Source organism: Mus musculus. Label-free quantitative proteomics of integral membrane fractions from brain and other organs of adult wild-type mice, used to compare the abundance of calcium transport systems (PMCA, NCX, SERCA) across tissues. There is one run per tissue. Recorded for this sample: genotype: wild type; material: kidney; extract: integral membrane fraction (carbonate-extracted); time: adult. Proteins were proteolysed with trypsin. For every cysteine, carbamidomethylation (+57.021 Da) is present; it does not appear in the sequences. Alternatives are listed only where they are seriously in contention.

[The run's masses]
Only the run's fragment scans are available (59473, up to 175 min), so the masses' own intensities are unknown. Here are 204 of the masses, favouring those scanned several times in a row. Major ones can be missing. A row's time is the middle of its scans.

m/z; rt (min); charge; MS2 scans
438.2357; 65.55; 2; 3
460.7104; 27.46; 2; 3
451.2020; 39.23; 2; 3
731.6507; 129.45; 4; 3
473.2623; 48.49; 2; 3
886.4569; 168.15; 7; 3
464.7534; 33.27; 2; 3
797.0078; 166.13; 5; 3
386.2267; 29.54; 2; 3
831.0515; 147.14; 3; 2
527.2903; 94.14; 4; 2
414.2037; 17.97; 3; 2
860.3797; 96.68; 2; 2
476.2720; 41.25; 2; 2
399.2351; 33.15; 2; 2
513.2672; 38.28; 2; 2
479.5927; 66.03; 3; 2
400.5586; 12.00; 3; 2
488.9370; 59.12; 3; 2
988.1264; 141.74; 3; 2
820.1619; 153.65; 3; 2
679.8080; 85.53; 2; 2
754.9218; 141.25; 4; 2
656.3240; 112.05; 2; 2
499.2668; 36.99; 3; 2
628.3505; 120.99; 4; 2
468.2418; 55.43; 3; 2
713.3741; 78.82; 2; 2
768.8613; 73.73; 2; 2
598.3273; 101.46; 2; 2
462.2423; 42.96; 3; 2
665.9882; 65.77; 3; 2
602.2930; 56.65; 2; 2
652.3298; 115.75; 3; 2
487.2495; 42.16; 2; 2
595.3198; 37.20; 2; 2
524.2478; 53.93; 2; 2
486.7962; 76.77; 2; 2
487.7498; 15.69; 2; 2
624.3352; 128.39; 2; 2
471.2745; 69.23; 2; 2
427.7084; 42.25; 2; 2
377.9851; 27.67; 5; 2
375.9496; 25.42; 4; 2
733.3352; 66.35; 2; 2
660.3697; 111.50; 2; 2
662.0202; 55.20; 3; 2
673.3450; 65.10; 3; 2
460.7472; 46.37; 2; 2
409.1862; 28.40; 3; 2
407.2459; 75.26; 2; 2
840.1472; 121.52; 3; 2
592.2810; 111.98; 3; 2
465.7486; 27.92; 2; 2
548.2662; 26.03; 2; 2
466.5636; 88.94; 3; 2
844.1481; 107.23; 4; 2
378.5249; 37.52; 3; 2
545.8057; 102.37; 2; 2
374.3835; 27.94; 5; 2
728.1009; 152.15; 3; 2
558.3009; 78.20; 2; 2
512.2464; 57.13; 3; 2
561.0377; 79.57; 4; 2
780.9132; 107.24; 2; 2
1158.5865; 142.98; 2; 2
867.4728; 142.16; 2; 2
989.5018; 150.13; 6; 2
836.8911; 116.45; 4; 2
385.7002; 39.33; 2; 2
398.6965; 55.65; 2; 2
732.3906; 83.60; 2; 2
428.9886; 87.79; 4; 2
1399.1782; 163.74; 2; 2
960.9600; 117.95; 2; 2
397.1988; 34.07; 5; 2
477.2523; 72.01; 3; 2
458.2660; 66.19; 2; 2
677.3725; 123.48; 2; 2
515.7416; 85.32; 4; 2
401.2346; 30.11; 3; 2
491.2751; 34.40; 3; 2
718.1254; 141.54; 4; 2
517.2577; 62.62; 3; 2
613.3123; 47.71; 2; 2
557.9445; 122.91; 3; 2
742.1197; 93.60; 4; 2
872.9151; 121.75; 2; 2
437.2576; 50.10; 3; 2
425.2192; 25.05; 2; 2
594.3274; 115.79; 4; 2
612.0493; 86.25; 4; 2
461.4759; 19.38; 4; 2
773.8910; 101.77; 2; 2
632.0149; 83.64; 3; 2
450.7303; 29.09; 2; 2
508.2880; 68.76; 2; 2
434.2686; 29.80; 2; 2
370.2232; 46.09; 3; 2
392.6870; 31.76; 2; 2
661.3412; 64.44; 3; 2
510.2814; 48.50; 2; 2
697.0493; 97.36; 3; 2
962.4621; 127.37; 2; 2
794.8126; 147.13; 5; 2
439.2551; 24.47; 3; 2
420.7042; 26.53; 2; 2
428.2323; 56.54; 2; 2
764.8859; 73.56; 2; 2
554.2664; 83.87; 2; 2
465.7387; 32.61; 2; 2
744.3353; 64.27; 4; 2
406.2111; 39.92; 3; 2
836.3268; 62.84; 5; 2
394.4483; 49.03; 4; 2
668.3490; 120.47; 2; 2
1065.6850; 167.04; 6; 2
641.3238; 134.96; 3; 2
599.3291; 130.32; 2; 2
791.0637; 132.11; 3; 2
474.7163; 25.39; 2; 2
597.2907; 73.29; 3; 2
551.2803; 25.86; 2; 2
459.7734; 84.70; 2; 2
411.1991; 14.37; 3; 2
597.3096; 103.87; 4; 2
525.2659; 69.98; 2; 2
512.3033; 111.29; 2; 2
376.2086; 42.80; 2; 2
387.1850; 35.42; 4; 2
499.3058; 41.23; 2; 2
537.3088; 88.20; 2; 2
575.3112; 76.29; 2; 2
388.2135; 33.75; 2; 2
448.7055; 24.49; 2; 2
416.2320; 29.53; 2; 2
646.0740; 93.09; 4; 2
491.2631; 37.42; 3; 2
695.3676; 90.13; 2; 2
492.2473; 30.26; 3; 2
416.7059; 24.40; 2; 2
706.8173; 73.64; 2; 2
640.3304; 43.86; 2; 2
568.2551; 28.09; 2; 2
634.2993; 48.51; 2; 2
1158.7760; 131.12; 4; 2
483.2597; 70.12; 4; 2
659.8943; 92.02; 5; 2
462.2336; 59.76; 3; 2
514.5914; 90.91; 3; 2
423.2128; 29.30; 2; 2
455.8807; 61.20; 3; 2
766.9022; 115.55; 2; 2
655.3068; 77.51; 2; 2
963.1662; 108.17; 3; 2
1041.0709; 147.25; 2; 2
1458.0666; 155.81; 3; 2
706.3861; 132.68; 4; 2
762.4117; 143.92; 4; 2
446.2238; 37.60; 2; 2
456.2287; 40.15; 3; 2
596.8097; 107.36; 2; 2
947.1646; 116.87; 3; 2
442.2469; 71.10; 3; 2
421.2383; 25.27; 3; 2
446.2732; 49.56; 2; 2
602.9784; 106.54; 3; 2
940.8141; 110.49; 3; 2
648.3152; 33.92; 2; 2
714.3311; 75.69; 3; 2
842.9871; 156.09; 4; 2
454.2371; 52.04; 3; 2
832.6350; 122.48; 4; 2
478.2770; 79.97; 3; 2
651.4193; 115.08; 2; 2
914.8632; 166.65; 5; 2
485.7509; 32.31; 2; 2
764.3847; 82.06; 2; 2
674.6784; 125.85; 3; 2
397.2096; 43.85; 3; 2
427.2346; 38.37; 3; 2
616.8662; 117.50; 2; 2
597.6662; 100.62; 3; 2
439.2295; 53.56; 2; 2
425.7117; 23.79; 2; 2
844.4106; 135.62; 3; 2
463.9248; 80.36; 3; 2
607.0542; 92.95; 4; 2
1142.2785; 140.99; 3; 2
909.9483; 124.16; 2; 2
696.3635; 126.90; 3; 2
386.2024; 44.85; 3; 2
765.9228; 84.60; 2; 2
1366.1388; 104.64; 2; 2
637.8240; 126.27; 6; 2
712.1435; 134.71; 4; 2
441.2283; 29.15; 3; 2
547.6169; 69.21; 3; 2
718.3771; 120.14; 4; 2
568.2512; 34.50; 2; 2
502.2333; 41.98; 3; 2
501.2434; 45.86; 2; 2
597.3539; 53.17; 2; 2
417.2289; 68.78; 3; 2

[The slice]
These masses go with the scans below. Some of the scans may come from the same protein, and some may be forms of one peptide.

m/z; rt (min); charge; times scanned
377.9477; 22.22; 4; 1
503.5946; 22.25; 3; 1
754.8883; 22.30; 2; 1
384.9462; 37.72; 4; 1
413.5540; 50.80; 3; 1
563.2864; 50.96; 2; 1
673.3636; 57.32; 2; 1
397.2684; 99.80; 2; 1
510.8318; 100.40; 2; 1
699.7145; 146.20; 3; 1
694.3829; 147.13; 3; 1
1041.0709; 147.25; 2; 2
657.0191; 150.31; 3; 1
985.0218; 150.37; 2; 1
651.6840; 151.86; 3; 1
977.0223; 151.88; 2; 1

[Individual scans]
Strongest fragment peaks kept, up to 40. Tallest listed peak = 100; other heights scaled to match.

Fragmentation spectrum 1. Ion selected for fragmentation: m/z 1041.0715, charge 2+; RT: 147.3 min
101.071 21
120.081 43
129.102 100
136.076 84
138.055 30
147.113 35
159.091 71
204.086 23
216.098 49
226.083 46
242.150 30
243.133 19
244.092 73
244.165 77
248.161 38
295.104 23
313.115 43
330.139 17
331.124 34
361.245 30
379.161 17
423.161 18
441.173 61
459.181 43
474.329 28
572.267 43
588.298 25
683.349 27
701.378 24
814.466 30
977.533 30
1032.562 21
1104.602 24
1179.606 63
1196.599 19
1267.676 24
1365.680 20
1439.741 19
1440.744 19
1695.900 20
Annotated peaks:
ion	m/z
y1-H2O	129.10
Y immonium	136.08
y1	147.11
W immonium	159.09
int(LE)	243.13
y2	248.16
y3	361.25
y4	474.33
b6	588.30
b12^2	683.35
b7	701.38
b8	814.47
b9	977.53
prec-NH3^2	1032.56
y9	1104.60
b11	1179.61
y10	1267.68
b12	1365.68
y14	1695.90
Match: KGSISDLLYMAWLEILTK (confident)
Protein: Solute carrier family 12 member 1 (Slc12a1, P55014)

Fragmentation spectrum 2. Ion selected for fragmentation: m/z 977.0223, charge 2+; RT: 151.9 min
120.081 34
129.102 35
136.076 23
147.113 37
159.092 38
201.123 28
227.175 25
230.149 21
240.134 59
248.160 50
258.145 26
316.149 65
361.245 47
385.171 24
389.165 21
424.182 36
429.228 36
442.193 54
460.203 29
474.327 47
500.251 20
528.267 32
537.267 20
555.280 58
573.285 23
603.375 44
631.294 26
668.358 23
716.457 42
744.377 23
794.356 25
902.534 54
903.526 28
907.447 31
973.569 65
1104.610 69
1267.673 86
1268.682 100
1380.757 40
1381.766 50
Compared with scan 1, the neutral mass is about 128.10 Da lighter. Recurring here: scan 1's y1, y2, y3, y4, y9 and y10. Shifted by that mass: that scan's b6 to 460.20 (b5 here), b7 to 573.29 (b6 here).
Annotated peaks:
ion	m/z
y1-H2O	129.10
Y immonium	136.08
y1	147.11
W immonium	159.09
int(SI)	201.12
int(LL)	227.18
a3	230.15
b3-H2O	240.13
y2	248.16
b3	258.15
int(ISD)	316.15
y3	361.25
int(MAW)	389.17
b5-H2O	442.19
b5	460.20
y4	474.33
int(AWLE)	500.25
b6-H2O	555.28
b6	573.29
y5	603.38
b7-H2O	668.36
y6	716.46
y7	902.53
y8	973.57
y9	1104.61
y10	1267.67
y10+i	1268.68
y11	1380.76
y11+i	1381.77
Match: GSISDLLYMAWLEILTK (confident)
Protein: Solute carrier family 12 member 1 (Slc12a1, P55014)

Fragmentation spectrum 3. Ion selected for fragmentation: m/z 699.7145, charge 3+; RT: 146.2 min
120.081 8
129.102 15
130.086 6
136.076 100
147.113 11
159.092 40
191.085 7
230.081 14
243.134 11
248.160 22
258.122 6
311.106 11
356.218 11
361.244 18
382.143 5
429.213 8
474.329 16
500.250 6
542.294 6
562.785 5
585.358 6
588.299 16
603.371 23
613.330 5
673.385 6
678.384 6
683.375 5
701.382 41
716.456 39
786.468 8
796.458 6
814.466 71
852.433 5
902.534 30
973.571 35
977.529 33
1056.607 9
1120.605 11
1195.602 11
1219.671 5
Against scan 1, this peptide measures about 15.99 Da heavier. The peaks in common include scan 1's b6, b7, b8, b9, y1, y2, y3 and y4. Moved by the same mass: that scan's b11 to 1195.60, y9 to 1120.61.
Annotated peaks:
ion	m/z
y1-H2O	129.10
y1-NH3	130.09
Y immonium	136.08
y1	147.11
W immonium	159.09
int(LE)	243.13
y2	248.16
int(AW)	258.12
int(YM[Oxidation])	311.11
int(LEI)	356.22
y3	361.24
int(YM[Oxidation]A)	382.14
int(WLE)	429.21
y4	474.33
int(AWLE)	500.25
int(WLEI)	542.29
b10^2	562.79
y5-H2O	585.36
b6	588.30
y5	603.37
a7	673.39
prec-CH4SO^3	678.38
b7-H2O	683.38
b7	701.38
y6	716.46
a8	786.47
b8-H2O	796.46
b8	814.47
y7	902.53
y8	973.57
b9	977.53
y9-CH4SO	1056.61
y9	1120.61
b11	1195.60
y10-CH4SO	1219.67
Match: KGSISDLLYM[Oxidation]AWLEILTK (confident)
Protein: Solute carrier family 12 member 1 (Slc12a1, P55014)

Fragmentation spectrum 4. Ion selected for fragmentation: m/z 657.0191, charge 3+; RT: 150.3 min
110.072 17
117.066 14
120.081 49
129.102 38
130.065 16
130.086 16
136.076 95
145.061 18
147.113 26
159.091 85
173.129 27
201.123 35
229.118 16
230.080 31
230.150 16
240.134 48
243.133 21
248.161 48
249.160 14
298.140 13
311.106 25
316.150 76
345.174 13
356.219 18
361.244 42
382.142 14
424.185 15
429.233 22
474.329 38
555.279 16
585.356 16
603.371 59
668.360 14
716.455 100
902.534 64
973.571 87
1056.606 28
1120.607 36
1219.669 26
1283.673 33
Against scan 2, the neutral mass is about 16.01 Da heavier. Recurring here: scan 2's y1, y2, y3, y4, y5, y6, y7 and y8. Moved by the same mass: scan 2's y9 to 1120.61, y10 to 1283.67.
Annotated peaks:
ion	m/z
a2	117.07
y1-H2O	129.10
y1-NH3	130.09
Y immonium	136.08
b2	145.06
y1	147.11
W immonium	159.09
int(SI-CO)	173.13
int(SI)	201.12
int(DL)	229.12
a3	230.15
b3-H2O	240.13
int(LE)	243.13
y2	248.16
int(ISD-H2O)	298.14
int(YM[Oxidation])	311.11
int(ISD)	316.15
b4	345.17
int(LEI)	356.22
y3	361.24
int(YM[Oxidation]A)	382.14
int(ISDL)	429.23
y4	474.33
b6-H2O	555.28
y5-H2O	585.36
y5	603.37
b7-H2O	668.36
y6	716.46
y7	902.53
y8	973.57
y9-CH4SO	1056.61
y9	1120.61
y10-CH4SO	1219.67
y10	1283.67
Match: GSISDLLYM[Oxidation]AWLEILTK (confident)
Protein: Solute carrier family 12 member 1 (Slc12a1, P55014)

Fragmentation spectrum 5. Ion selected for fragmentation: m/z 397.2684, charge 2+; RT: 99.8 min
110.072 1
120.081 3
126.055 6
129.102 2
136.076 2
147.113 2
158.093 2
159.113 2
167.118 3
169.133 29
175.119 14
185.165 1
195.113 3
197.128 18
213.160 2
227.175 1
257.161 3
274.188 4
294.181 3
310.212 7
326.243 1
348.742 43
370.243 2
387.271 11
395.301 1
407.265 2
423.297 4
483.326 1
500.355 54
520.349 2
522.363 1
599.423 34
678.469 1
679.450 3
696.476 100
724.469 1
Annotated peaks:
ion	m/z
y1-NH3	158.09
a2	167.12
int(PV-CO)	169.13
y1	175.12
int(VL-CO)	185.17
b2	195.11
int(PV)	197.13
int(VL)	213.16
int(LL)	227.18
y2-NH3	257.16
y2	274.19
b3	294.18
int(PVL)	310.21
int(VLL)	326.24
y6^2	348.74
y3-NH3	370.24
y3	387.27
b4	407.27
int(PVLL)	423.30
y4-NH3	483.33
y4	500.36
b5	520.35
int(PVLLV)	522.36
y5	599.42
y6-NH3	679.45
y6	696.48
Match: PPVLLVR (confident)
Protein: Solute carrier family 12 member 1 (Slc12a1, P55014) (or a close relative)

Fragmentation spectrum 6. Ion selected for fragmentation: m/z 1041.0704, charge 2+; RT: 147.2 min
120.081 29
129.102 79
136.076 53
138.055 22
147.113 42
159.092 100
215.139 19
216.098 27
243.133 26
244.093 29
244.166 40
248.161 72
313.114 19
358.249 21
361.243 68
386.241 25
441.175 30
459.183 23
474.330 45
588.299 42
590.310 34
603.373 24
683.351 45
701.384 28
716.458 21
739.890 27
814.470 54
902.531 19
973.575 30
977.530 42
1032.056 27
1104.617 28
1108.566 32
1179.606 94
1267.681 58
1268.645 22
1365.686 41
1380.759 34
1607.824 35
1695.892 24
The same precursor as scan 1 and at about the same time. The peaks in common include scan 1's b12^2, y1, y2, y3, y4, y9, y10 and y14.
Annotated peaks:
ion	m/z
y1-H2O	129.10
Y immonium	136.08
y1	147.11
W immonium	159.09
int(LT)	215.14
int(LE)	243.13
y2	248.16
y3	361.24
b4	386.24
y4	474.33
b6	588.30
b11^2	590.31
y5	603.37
b12^2	683.35
b7	701.38
y6	716.46
b13^2	739.89
b8	814.47
y7	902.53
y8	973.58
b9	977.53
prec-H2O^2	1032.06
y9	1104.62
b10	1108.57
b11	1179.61
y10	1267.68
b12	1365.69
y11	1380.76
b14	1607.82
y14	1695.89
Match: KGSISDLLYMAWLEILTK (confident)
Protein: Solute carrier family 12 member 1 (Slc12a1, P55014)

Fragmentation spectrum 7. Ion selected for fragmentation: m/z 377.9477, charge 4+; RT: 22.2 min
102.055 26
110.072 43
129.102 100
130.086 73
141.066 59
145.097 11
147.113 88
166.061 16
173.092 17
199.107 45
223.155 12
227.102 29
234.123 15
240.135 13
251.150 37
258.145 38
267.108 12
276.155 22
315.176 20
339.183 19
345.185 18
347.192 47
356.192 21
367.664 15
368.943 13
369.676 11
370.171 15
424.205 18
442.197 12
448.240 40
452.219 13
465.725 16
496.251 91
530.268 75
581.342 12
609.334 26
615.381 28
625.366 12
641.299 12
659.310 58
Annotated peaks:
ion	m/z
E immonium	102.06
H immonium	110.07
y1-H2O	129.10
y1-NH3	130.09
y1	147.11
a2	223.16
b2	251.15
y2-H2O	258.15
y2	276.16
y3	347.19
b7^2	424.21
y4	448.24
Match: LHESHKDLTTAEK (confident)
Protein: Solute carrier family 12 member 1 (Slc12a1, P55014)

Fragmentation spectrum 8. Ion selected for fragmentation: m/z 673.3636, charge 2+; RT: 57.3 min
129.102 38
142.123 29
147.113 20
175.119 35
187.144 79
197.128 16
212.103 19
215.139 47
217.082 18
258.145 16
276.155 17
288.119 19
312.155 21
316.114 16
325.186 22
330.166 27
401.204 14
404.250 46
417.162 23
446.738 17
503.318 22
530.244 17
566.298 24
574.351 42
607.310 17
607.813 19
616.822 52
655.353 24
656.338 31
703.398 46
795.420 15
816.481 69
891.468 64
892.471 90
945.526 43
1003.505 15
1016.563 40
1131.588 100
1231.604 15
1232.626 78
Annotated peaks:
ion	m/z
y1-H2O	129.10
y1	147.11
a2	187.14
b2-H2O	197.13
b2	215.14
int(TD)	217.08
y2-H2O	258.15
y2	276.16
int(TDA)	288.12
b3-H2O	312.16
int(DAE)	316.11
b3	330.17
b4	401.20
y3	404.25
int(TDAE)	417.16
y4	503.32
b5	530.24
y10^2	566.30
y5	574.35
y11-H2O^2	607.81
y11^2	616.82
y6	703.40
y7	816.48
y8	945.53
y9	1016.56
y10	1131.59
y11	1232.63
Match: ITDAELEAVKEK (confident)
Protein: Solute carrier family 12 member 1 (Slc12a1, P55014)

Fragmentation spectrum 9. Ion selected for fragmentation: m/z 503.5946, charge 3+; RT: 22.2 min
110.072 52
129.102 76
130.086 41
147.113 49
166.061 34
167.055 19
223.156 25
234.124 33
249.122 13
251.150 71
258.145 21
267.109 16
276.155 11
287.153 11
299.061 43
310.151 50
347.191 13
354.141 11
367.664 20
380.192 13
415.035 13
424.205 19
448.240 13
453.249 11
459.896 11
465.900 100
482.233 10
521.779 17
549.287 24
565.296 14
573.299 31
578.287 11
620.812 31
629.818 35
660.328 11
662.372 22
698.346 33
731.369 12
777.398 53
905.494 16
Same neutral mass as scan 7, at another charge and at about the same time. Recurring here: that scan's b2, b7^2, y1, y2, y3 and y4.
Annotated peaks:
ion	m/z
H immonium	110.07
y1-H2O	129.10
y1-NH3	130.09
y1	147.11
a2	223.16
b2	251.15
y2-H2O	258.15
int(HE)	267.11
y2	276.16
y3	347.19
int(HES)	354.14
b3	380.19
b7^2	424.21
y4	448.24
y8^2	453.25
y12^3	465.90
int(ESHK)	482.23
y9^2	521.78
y5	549.29
y10^2	565.30
y11-H2O^2	620.81
y11^2	629.82
y6	662.37
y12^2	698.35
y7	777.40
y8	905.49
Match: LHESHKDLTTAEK (confident)
Protein: Solute carrier family 12 member 1 (Slc12a1, P55014)

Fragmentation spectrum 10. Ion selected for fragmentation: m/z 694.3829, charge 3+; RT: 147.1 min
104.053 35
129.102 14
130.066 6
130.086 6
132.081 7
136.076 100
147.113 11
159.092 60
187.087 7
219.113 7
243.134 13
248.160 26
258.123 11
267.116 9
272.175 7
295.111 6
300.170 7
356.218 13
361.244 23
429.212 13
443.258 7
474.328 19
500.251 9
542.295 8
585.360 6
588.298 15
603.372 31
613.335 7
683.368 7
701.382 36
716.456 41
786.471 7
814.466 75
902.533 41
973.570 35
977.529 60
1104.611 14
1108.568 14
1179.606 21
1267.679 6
The same neutral mass as scan 6, in a different charge state and at about the same time. Recurring here: that scan's y3, y4, y5, y6, y7, y8, y9 and y10.
Annotated peaks:
ion	m/z
M immonium	104.05
y1-H2O	129.10
y1-NH3	130.09
Y immonium	136.08
y1	147.11
W immonium	159.09
int(LE)	243.13
y2	248.16
int(AW)	258.12
int(YM-CO)	267.12
int(WL-CO)	272.18
int(YM)	295.11
int(WL)	300.17
int(LEI)	356.22
y3	361.24
int(WLE)	429.21
y7-NH3^2	443.26
y4	474.33
int(AWLE)	500.25
int(WLEI)	542.30
y5-H2O	585.36
b6	588.30
y5	603.37
b7-H2O	683.37
b7	701.38
y6	716.46
a8	786.47
b8	814.47
y7	902.53
y8	973.57
b9	977.53
y9	1104.61
b10	1108.57
b11	1179.61
y10	1267.68
Match: KGSISDLLYMAWLEILTK (confident)
Protein: Solute carrier family 12 member 1 (Slc12a1, P55014)

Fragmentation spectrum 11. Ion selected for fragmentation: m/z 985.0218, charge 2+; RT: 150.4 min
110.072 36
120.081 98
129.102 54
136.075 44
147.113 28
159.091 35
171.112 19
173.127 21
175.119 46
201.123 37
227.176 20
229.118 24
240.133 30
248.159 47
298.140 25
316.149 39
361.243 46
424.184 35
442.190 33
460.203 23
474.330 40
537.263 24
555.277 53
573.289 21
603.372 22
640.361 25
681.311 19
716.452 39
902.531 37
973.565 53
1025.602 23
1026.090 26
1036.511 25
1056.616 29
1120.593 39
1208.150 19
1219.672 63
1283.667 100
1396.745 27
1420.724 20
The same neutral mass as scan 4, at another charge and at about the same time. Recurring here: that scan's y3, y4, y5, y6, y7, y8, y9 and y10.
Annotated peaks:
ion	m/z
y1-H2O	129.10
Y immonium	136.08
y1	147.11
W immonium	159.09
int(SI-CO)	173.13
int(SI)	201.12
int(LL)	227.18
int(DL)	229.12
b3-H2O	240.13
y2	248.16
int(ISD-H2O)	298.14
int(ISD)	316.15
y3	361.24
b5-H2O	442.19
b5	460.20
y4	474.33
b6-H2O	555.28
b6	573.29
y5	603.37
y6	716.45
y7	902.53
y8	973.57
y9	1120.59
y10-CH4SO	1219.67
y10	1283.67
y11	1396.75
Match: GSISDLLYM[Oxidation]AWLEILTK (confident)
Protein: Solute carrier family 12 member 1 (Slc12a1, P55014)

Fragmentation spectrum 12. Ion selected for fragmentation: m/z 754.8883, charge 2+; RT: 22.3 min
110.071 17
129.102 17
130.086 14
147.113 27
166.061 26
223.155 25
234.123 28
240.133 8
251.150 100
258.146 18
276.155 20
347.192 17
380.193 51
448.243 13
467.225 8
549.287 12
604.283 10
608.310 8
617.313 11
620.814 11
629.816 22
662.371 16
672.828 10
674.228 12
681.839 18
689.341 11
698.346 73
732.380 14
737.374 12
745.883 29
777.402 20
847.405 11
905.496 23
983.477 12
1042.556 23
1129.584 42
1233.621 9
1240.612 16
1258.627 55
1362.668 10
The same neutral mass as scan 9, at another charge and at about the same time. The peaks in common include that scan's y3, y4, y5, y6, y7, y8, y11^2 and y12^2.
Annotated peaks:
ion	m/z
H immonium	110.07
y1-H2O	129.10
y1-NH3	130.09
y1	147.11
a2	223.16
b2	251.15
y2-H2O	258.15
y2	276.16
y3	347.19
b3	380.19
y4	448.24
b4	467.23
y5	549.29
b5	604.28
b11-H2O^2	608.31
b11^2	617.31
y11-H2O^2	620.81
y11^2	629.82
y6	662.37
b12-H2O^2	672.83
b12^2	681.84
y12-H2O^2	689.34
y12^2	698.35
b6	732.38
prec-H2O^2	745.88
y7	777.40
b7	847.41
y8	905.50
y9	1042.56
y10	1129.58
b11	1233.62
y11-H2O	1240.61
y11	1258.63
b12	1362.67
Match: LHESHKDLTTAEK (confident)
Protein: Solute carrier family 12 member 1 (Slc12a1, P55014)

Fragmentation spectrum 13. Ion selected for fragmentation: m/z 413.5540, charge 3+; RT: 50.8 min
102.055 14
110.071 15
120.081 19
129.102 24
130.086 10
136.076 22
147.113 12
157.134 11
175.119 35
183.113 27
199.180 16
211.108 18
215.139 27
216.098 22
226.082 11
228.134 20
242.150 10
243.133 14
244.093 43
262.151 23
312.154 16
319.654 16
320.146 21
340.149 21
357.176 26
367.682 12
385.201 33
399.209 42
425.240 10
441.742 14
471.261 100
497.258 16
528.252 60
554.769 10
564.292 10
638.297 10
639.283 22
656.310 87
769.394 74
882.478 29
Annotated peaks:
ion	m/z
E immonium	102.06
H immonium	110.07
y1	175.12
b2-NH3	211.11
int(EL-CO)	215.14
int(NE-CO)	216.10
int(NE-H2O)	226.08
b2	228.13
int(LQ)	242.15
int(EL)	243.13
int(NE)	244.09
y2	262.15
y5-H2O^2	319.65
y5-NH3^2	320.15
b3-NH3	340.15
b3	357.18
y6^2	385.20
y3	399.21
y7^2	441.74
y8-H2O^2	497.26
y4	528.25
y9-NH3^2	554.77
y5-H2O	638.30
y5-NH3	639.28
y5	656.31
y6	769.39
y7	882.48
Match: LNELLQEHSR (confident)
Protein: Solute carrier family 12 member 1 (Slc12a1, P55014)

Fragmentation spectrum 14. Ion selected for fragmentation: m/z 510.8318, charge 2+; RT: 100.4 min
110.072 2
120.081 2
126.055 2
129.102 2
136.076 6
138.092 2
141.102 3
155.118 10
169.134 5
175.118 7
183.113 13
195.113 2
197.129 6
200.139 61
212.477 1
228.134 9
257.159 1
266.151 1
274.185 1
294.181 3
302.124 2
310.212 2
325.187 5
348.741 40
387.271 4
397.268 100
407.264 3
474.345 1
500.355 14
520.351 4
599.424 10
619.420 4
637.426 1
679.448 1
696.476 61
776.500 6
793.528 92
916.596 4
Compared with scan 5, the neutral mass is about 227.13 Da heavier. Shared peaks include that scan's y1, y2, y3, y4, y5, y6 and y6^2.
Annotated peaks:
ion	m/z
int(PV-CO)	169.13
y1	175.12
int(PP)	195.11
int(PV)	197.13
a2	200.14
b2	228.13
y2-NH3	257.16
y2	274.19
int(PPV)	294.18
int(PVL)	310.21
b3	325.19
y6^2	348.74
y3	387.27
y7^2	397.27
int(LPPV)	407.26
y4	500.36
int(PPVLL)	520.35
y5	599.42
int(PPVLLV)	619.42
y6-NH3	679.45
y6	696.48
y7-NH3	776.50
y7	793.53
Match: NLPPVLLVR (confident)
Protein: Solute carrier family 12 member 1 (Slc12a1, P55014)

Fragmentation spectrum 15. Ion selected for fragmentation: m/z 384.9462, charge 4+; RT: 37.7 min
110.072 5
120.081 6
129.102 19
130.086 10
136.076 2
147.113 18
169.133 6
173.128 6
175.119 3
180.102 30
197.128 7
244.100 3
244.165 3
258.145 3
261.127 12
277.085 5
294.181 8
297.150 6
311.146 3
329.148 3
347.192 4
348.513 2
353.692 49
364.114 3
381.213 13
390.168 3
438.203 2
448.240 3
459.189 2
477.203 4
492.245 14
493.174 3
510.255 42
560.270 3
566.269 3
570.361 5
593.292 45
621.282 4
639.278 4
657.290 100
Annotated peaks:
ion	m/z
H immonium	110.07
y1-H2O	129.10
y1-NH3	130.09
y1	147.11
y2-H2O	258.15
y3	347.19
b7^2	438.20
y4	448.24
b4-H2O	477.20
Match: [Formyl]-LHESHKDLTTAEK (tentative)
Protein: Solute carrier family 12 member 1 (Slc12a1, P55014), if the peptide is right

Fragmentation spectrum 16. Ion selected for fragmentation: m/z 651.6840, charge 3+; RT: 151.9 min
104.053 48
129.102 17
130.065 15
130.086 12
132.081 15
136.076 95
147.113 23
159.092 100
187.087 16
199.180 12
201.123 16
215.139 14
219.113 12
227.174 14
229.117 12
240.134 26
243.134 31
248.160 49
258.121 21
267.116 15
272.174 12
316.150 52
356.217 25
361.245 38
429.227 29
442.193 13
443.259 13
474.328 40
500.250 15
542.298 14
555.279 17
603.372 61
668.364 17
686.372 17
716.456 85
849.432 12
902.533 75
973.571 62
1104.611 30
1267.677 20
The same neutral mass as scan 2, at another charge and at about the same time. Recurring here: that scan's y3, y4, y5, y6, y7, y8, y9 and y10.
Annotated peaks:
ion	m/z
M immonium	104.05
y1-H2O	129.10
y1-NH3	130.09
Y immonium	136.08
y1	147.11
W immonium	159.09
int(LL-CO)	199.18
int(SI)	201.12
int(LT)	215.14
int(LL)	227.17
int(DL)	229.12
b3-H2O	240.13
int(LE)	243.13
y2	248.16
int(ISD)	316.15
int(LEI)	356.22
y3	361.25
b5-H2O	442.19
y7-NH3^2	443.26
y4	474.33
int(AWLE)	500.25
int(WLEI)	542.30
b6-H2O	555.28
y5	603.37
b7-H2O	668.36
b7	686.37
y6	716.46
b8	849.43
y7	902.53
y8	973.57
y9	1104.61
y10	1267.68
Match: GSISDLLYMAWLEILTK (confident)
Protein: Solute carrier family 12 member 1 (Slc12a1, P55014)

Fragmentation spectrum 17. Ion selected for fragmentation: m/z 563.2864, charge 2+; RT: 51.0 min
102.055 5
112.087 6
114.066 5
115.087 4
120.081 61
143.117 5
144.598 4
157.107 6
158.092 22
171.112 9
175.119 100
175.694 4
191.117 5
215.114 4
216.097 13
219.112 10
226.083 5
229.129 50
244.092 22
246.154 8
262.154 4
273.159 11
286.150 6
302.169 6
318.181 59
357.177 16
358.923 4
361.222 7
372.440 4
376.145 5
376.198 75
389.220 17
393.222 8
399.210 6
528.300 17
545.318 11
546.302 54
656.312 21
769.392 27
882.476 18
Compared with scan 13, this peptide measures about 113.08 Da lighter. Recurring here: scan 13's y1, y2, y3, y5, y6 and y7. Shifted by that mass: scan 13's b3 to 244.09 (b2 here).
Annotated peaks:
ion	m/z
E immonium	102.06
R-NH3 immonium	112.09
y1-H2O	157.11
y1-NH3	158.09
y1	175.12
a2	216.10
b2-H2O	226.08
b2	244.09
y2	262.15
b3	357.18
y6-H2O^2	376.20
y3	399.21
y5	656.31
y6	769.39
y7	882.48
Match: NELLQEHSR (confident)
Protein: Solute carrier family 12 member 1 (Slc12a1, P55014)

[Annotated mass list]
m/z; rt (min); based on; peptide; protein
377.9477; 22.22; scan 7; LHESHKDLTTAEK; Slc12a1
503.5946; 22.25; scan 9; LHESHKDLTTAEK; Slc12a1
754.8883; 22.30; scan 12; LHESHKDLTTAEK; Slc12a1
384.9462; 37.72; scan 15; [Formyl]-LHESHKDLTTAEK (only a guess); Slc12a1, if the peptide is right
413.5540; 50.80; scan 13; LNELLQEHSR; Slc12a1
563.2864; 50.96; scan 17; NELLQEHSR; Slc12a1
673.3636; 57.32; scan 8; ITDAELEAVKEK; Slc12a1
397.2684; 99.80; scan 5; PPVLLVR; Slc12a1 (or a close relative)
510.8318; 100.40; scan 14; NLPPVLLVR; Slc12a1
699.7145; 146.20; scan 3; KGSISDLLYM[Oxidation]AWLEILTK; Slc12a1
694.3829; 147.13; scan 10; KGSISDLLYMAWLEILTK; Slc12a1
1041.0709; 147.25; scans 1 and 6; KGSISDLLYMAWLEILTK; Slc12a1
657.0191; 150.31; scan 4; GSISDLLYM[Oxidation]AWLEILTK; Slc12a1
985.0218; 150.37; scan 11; GSISDLLYM[Oxidation]AWLEILTK; Slc12a1
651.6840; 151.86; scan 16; GSISDLLYMAWLEILTK; Slc12a1
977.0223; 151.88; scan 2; GSISDLLYMAWLEILTK; Slc12a1

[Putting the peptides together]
- Scans 1, 2, 3, 4, 5, 6, 7, 8, 9, 10, 11, 12, 13, 14, 16 and 17: 8 peptides of Solute carrier family 12 member 1 (Slc12a1, P55014). These scans cover residues 996-1008, 1017-1028, 1035-1044 and 1058-1084 of its 1095 residues. 1 of the peptides could also come from a close relative. Scan 15 may belong here too.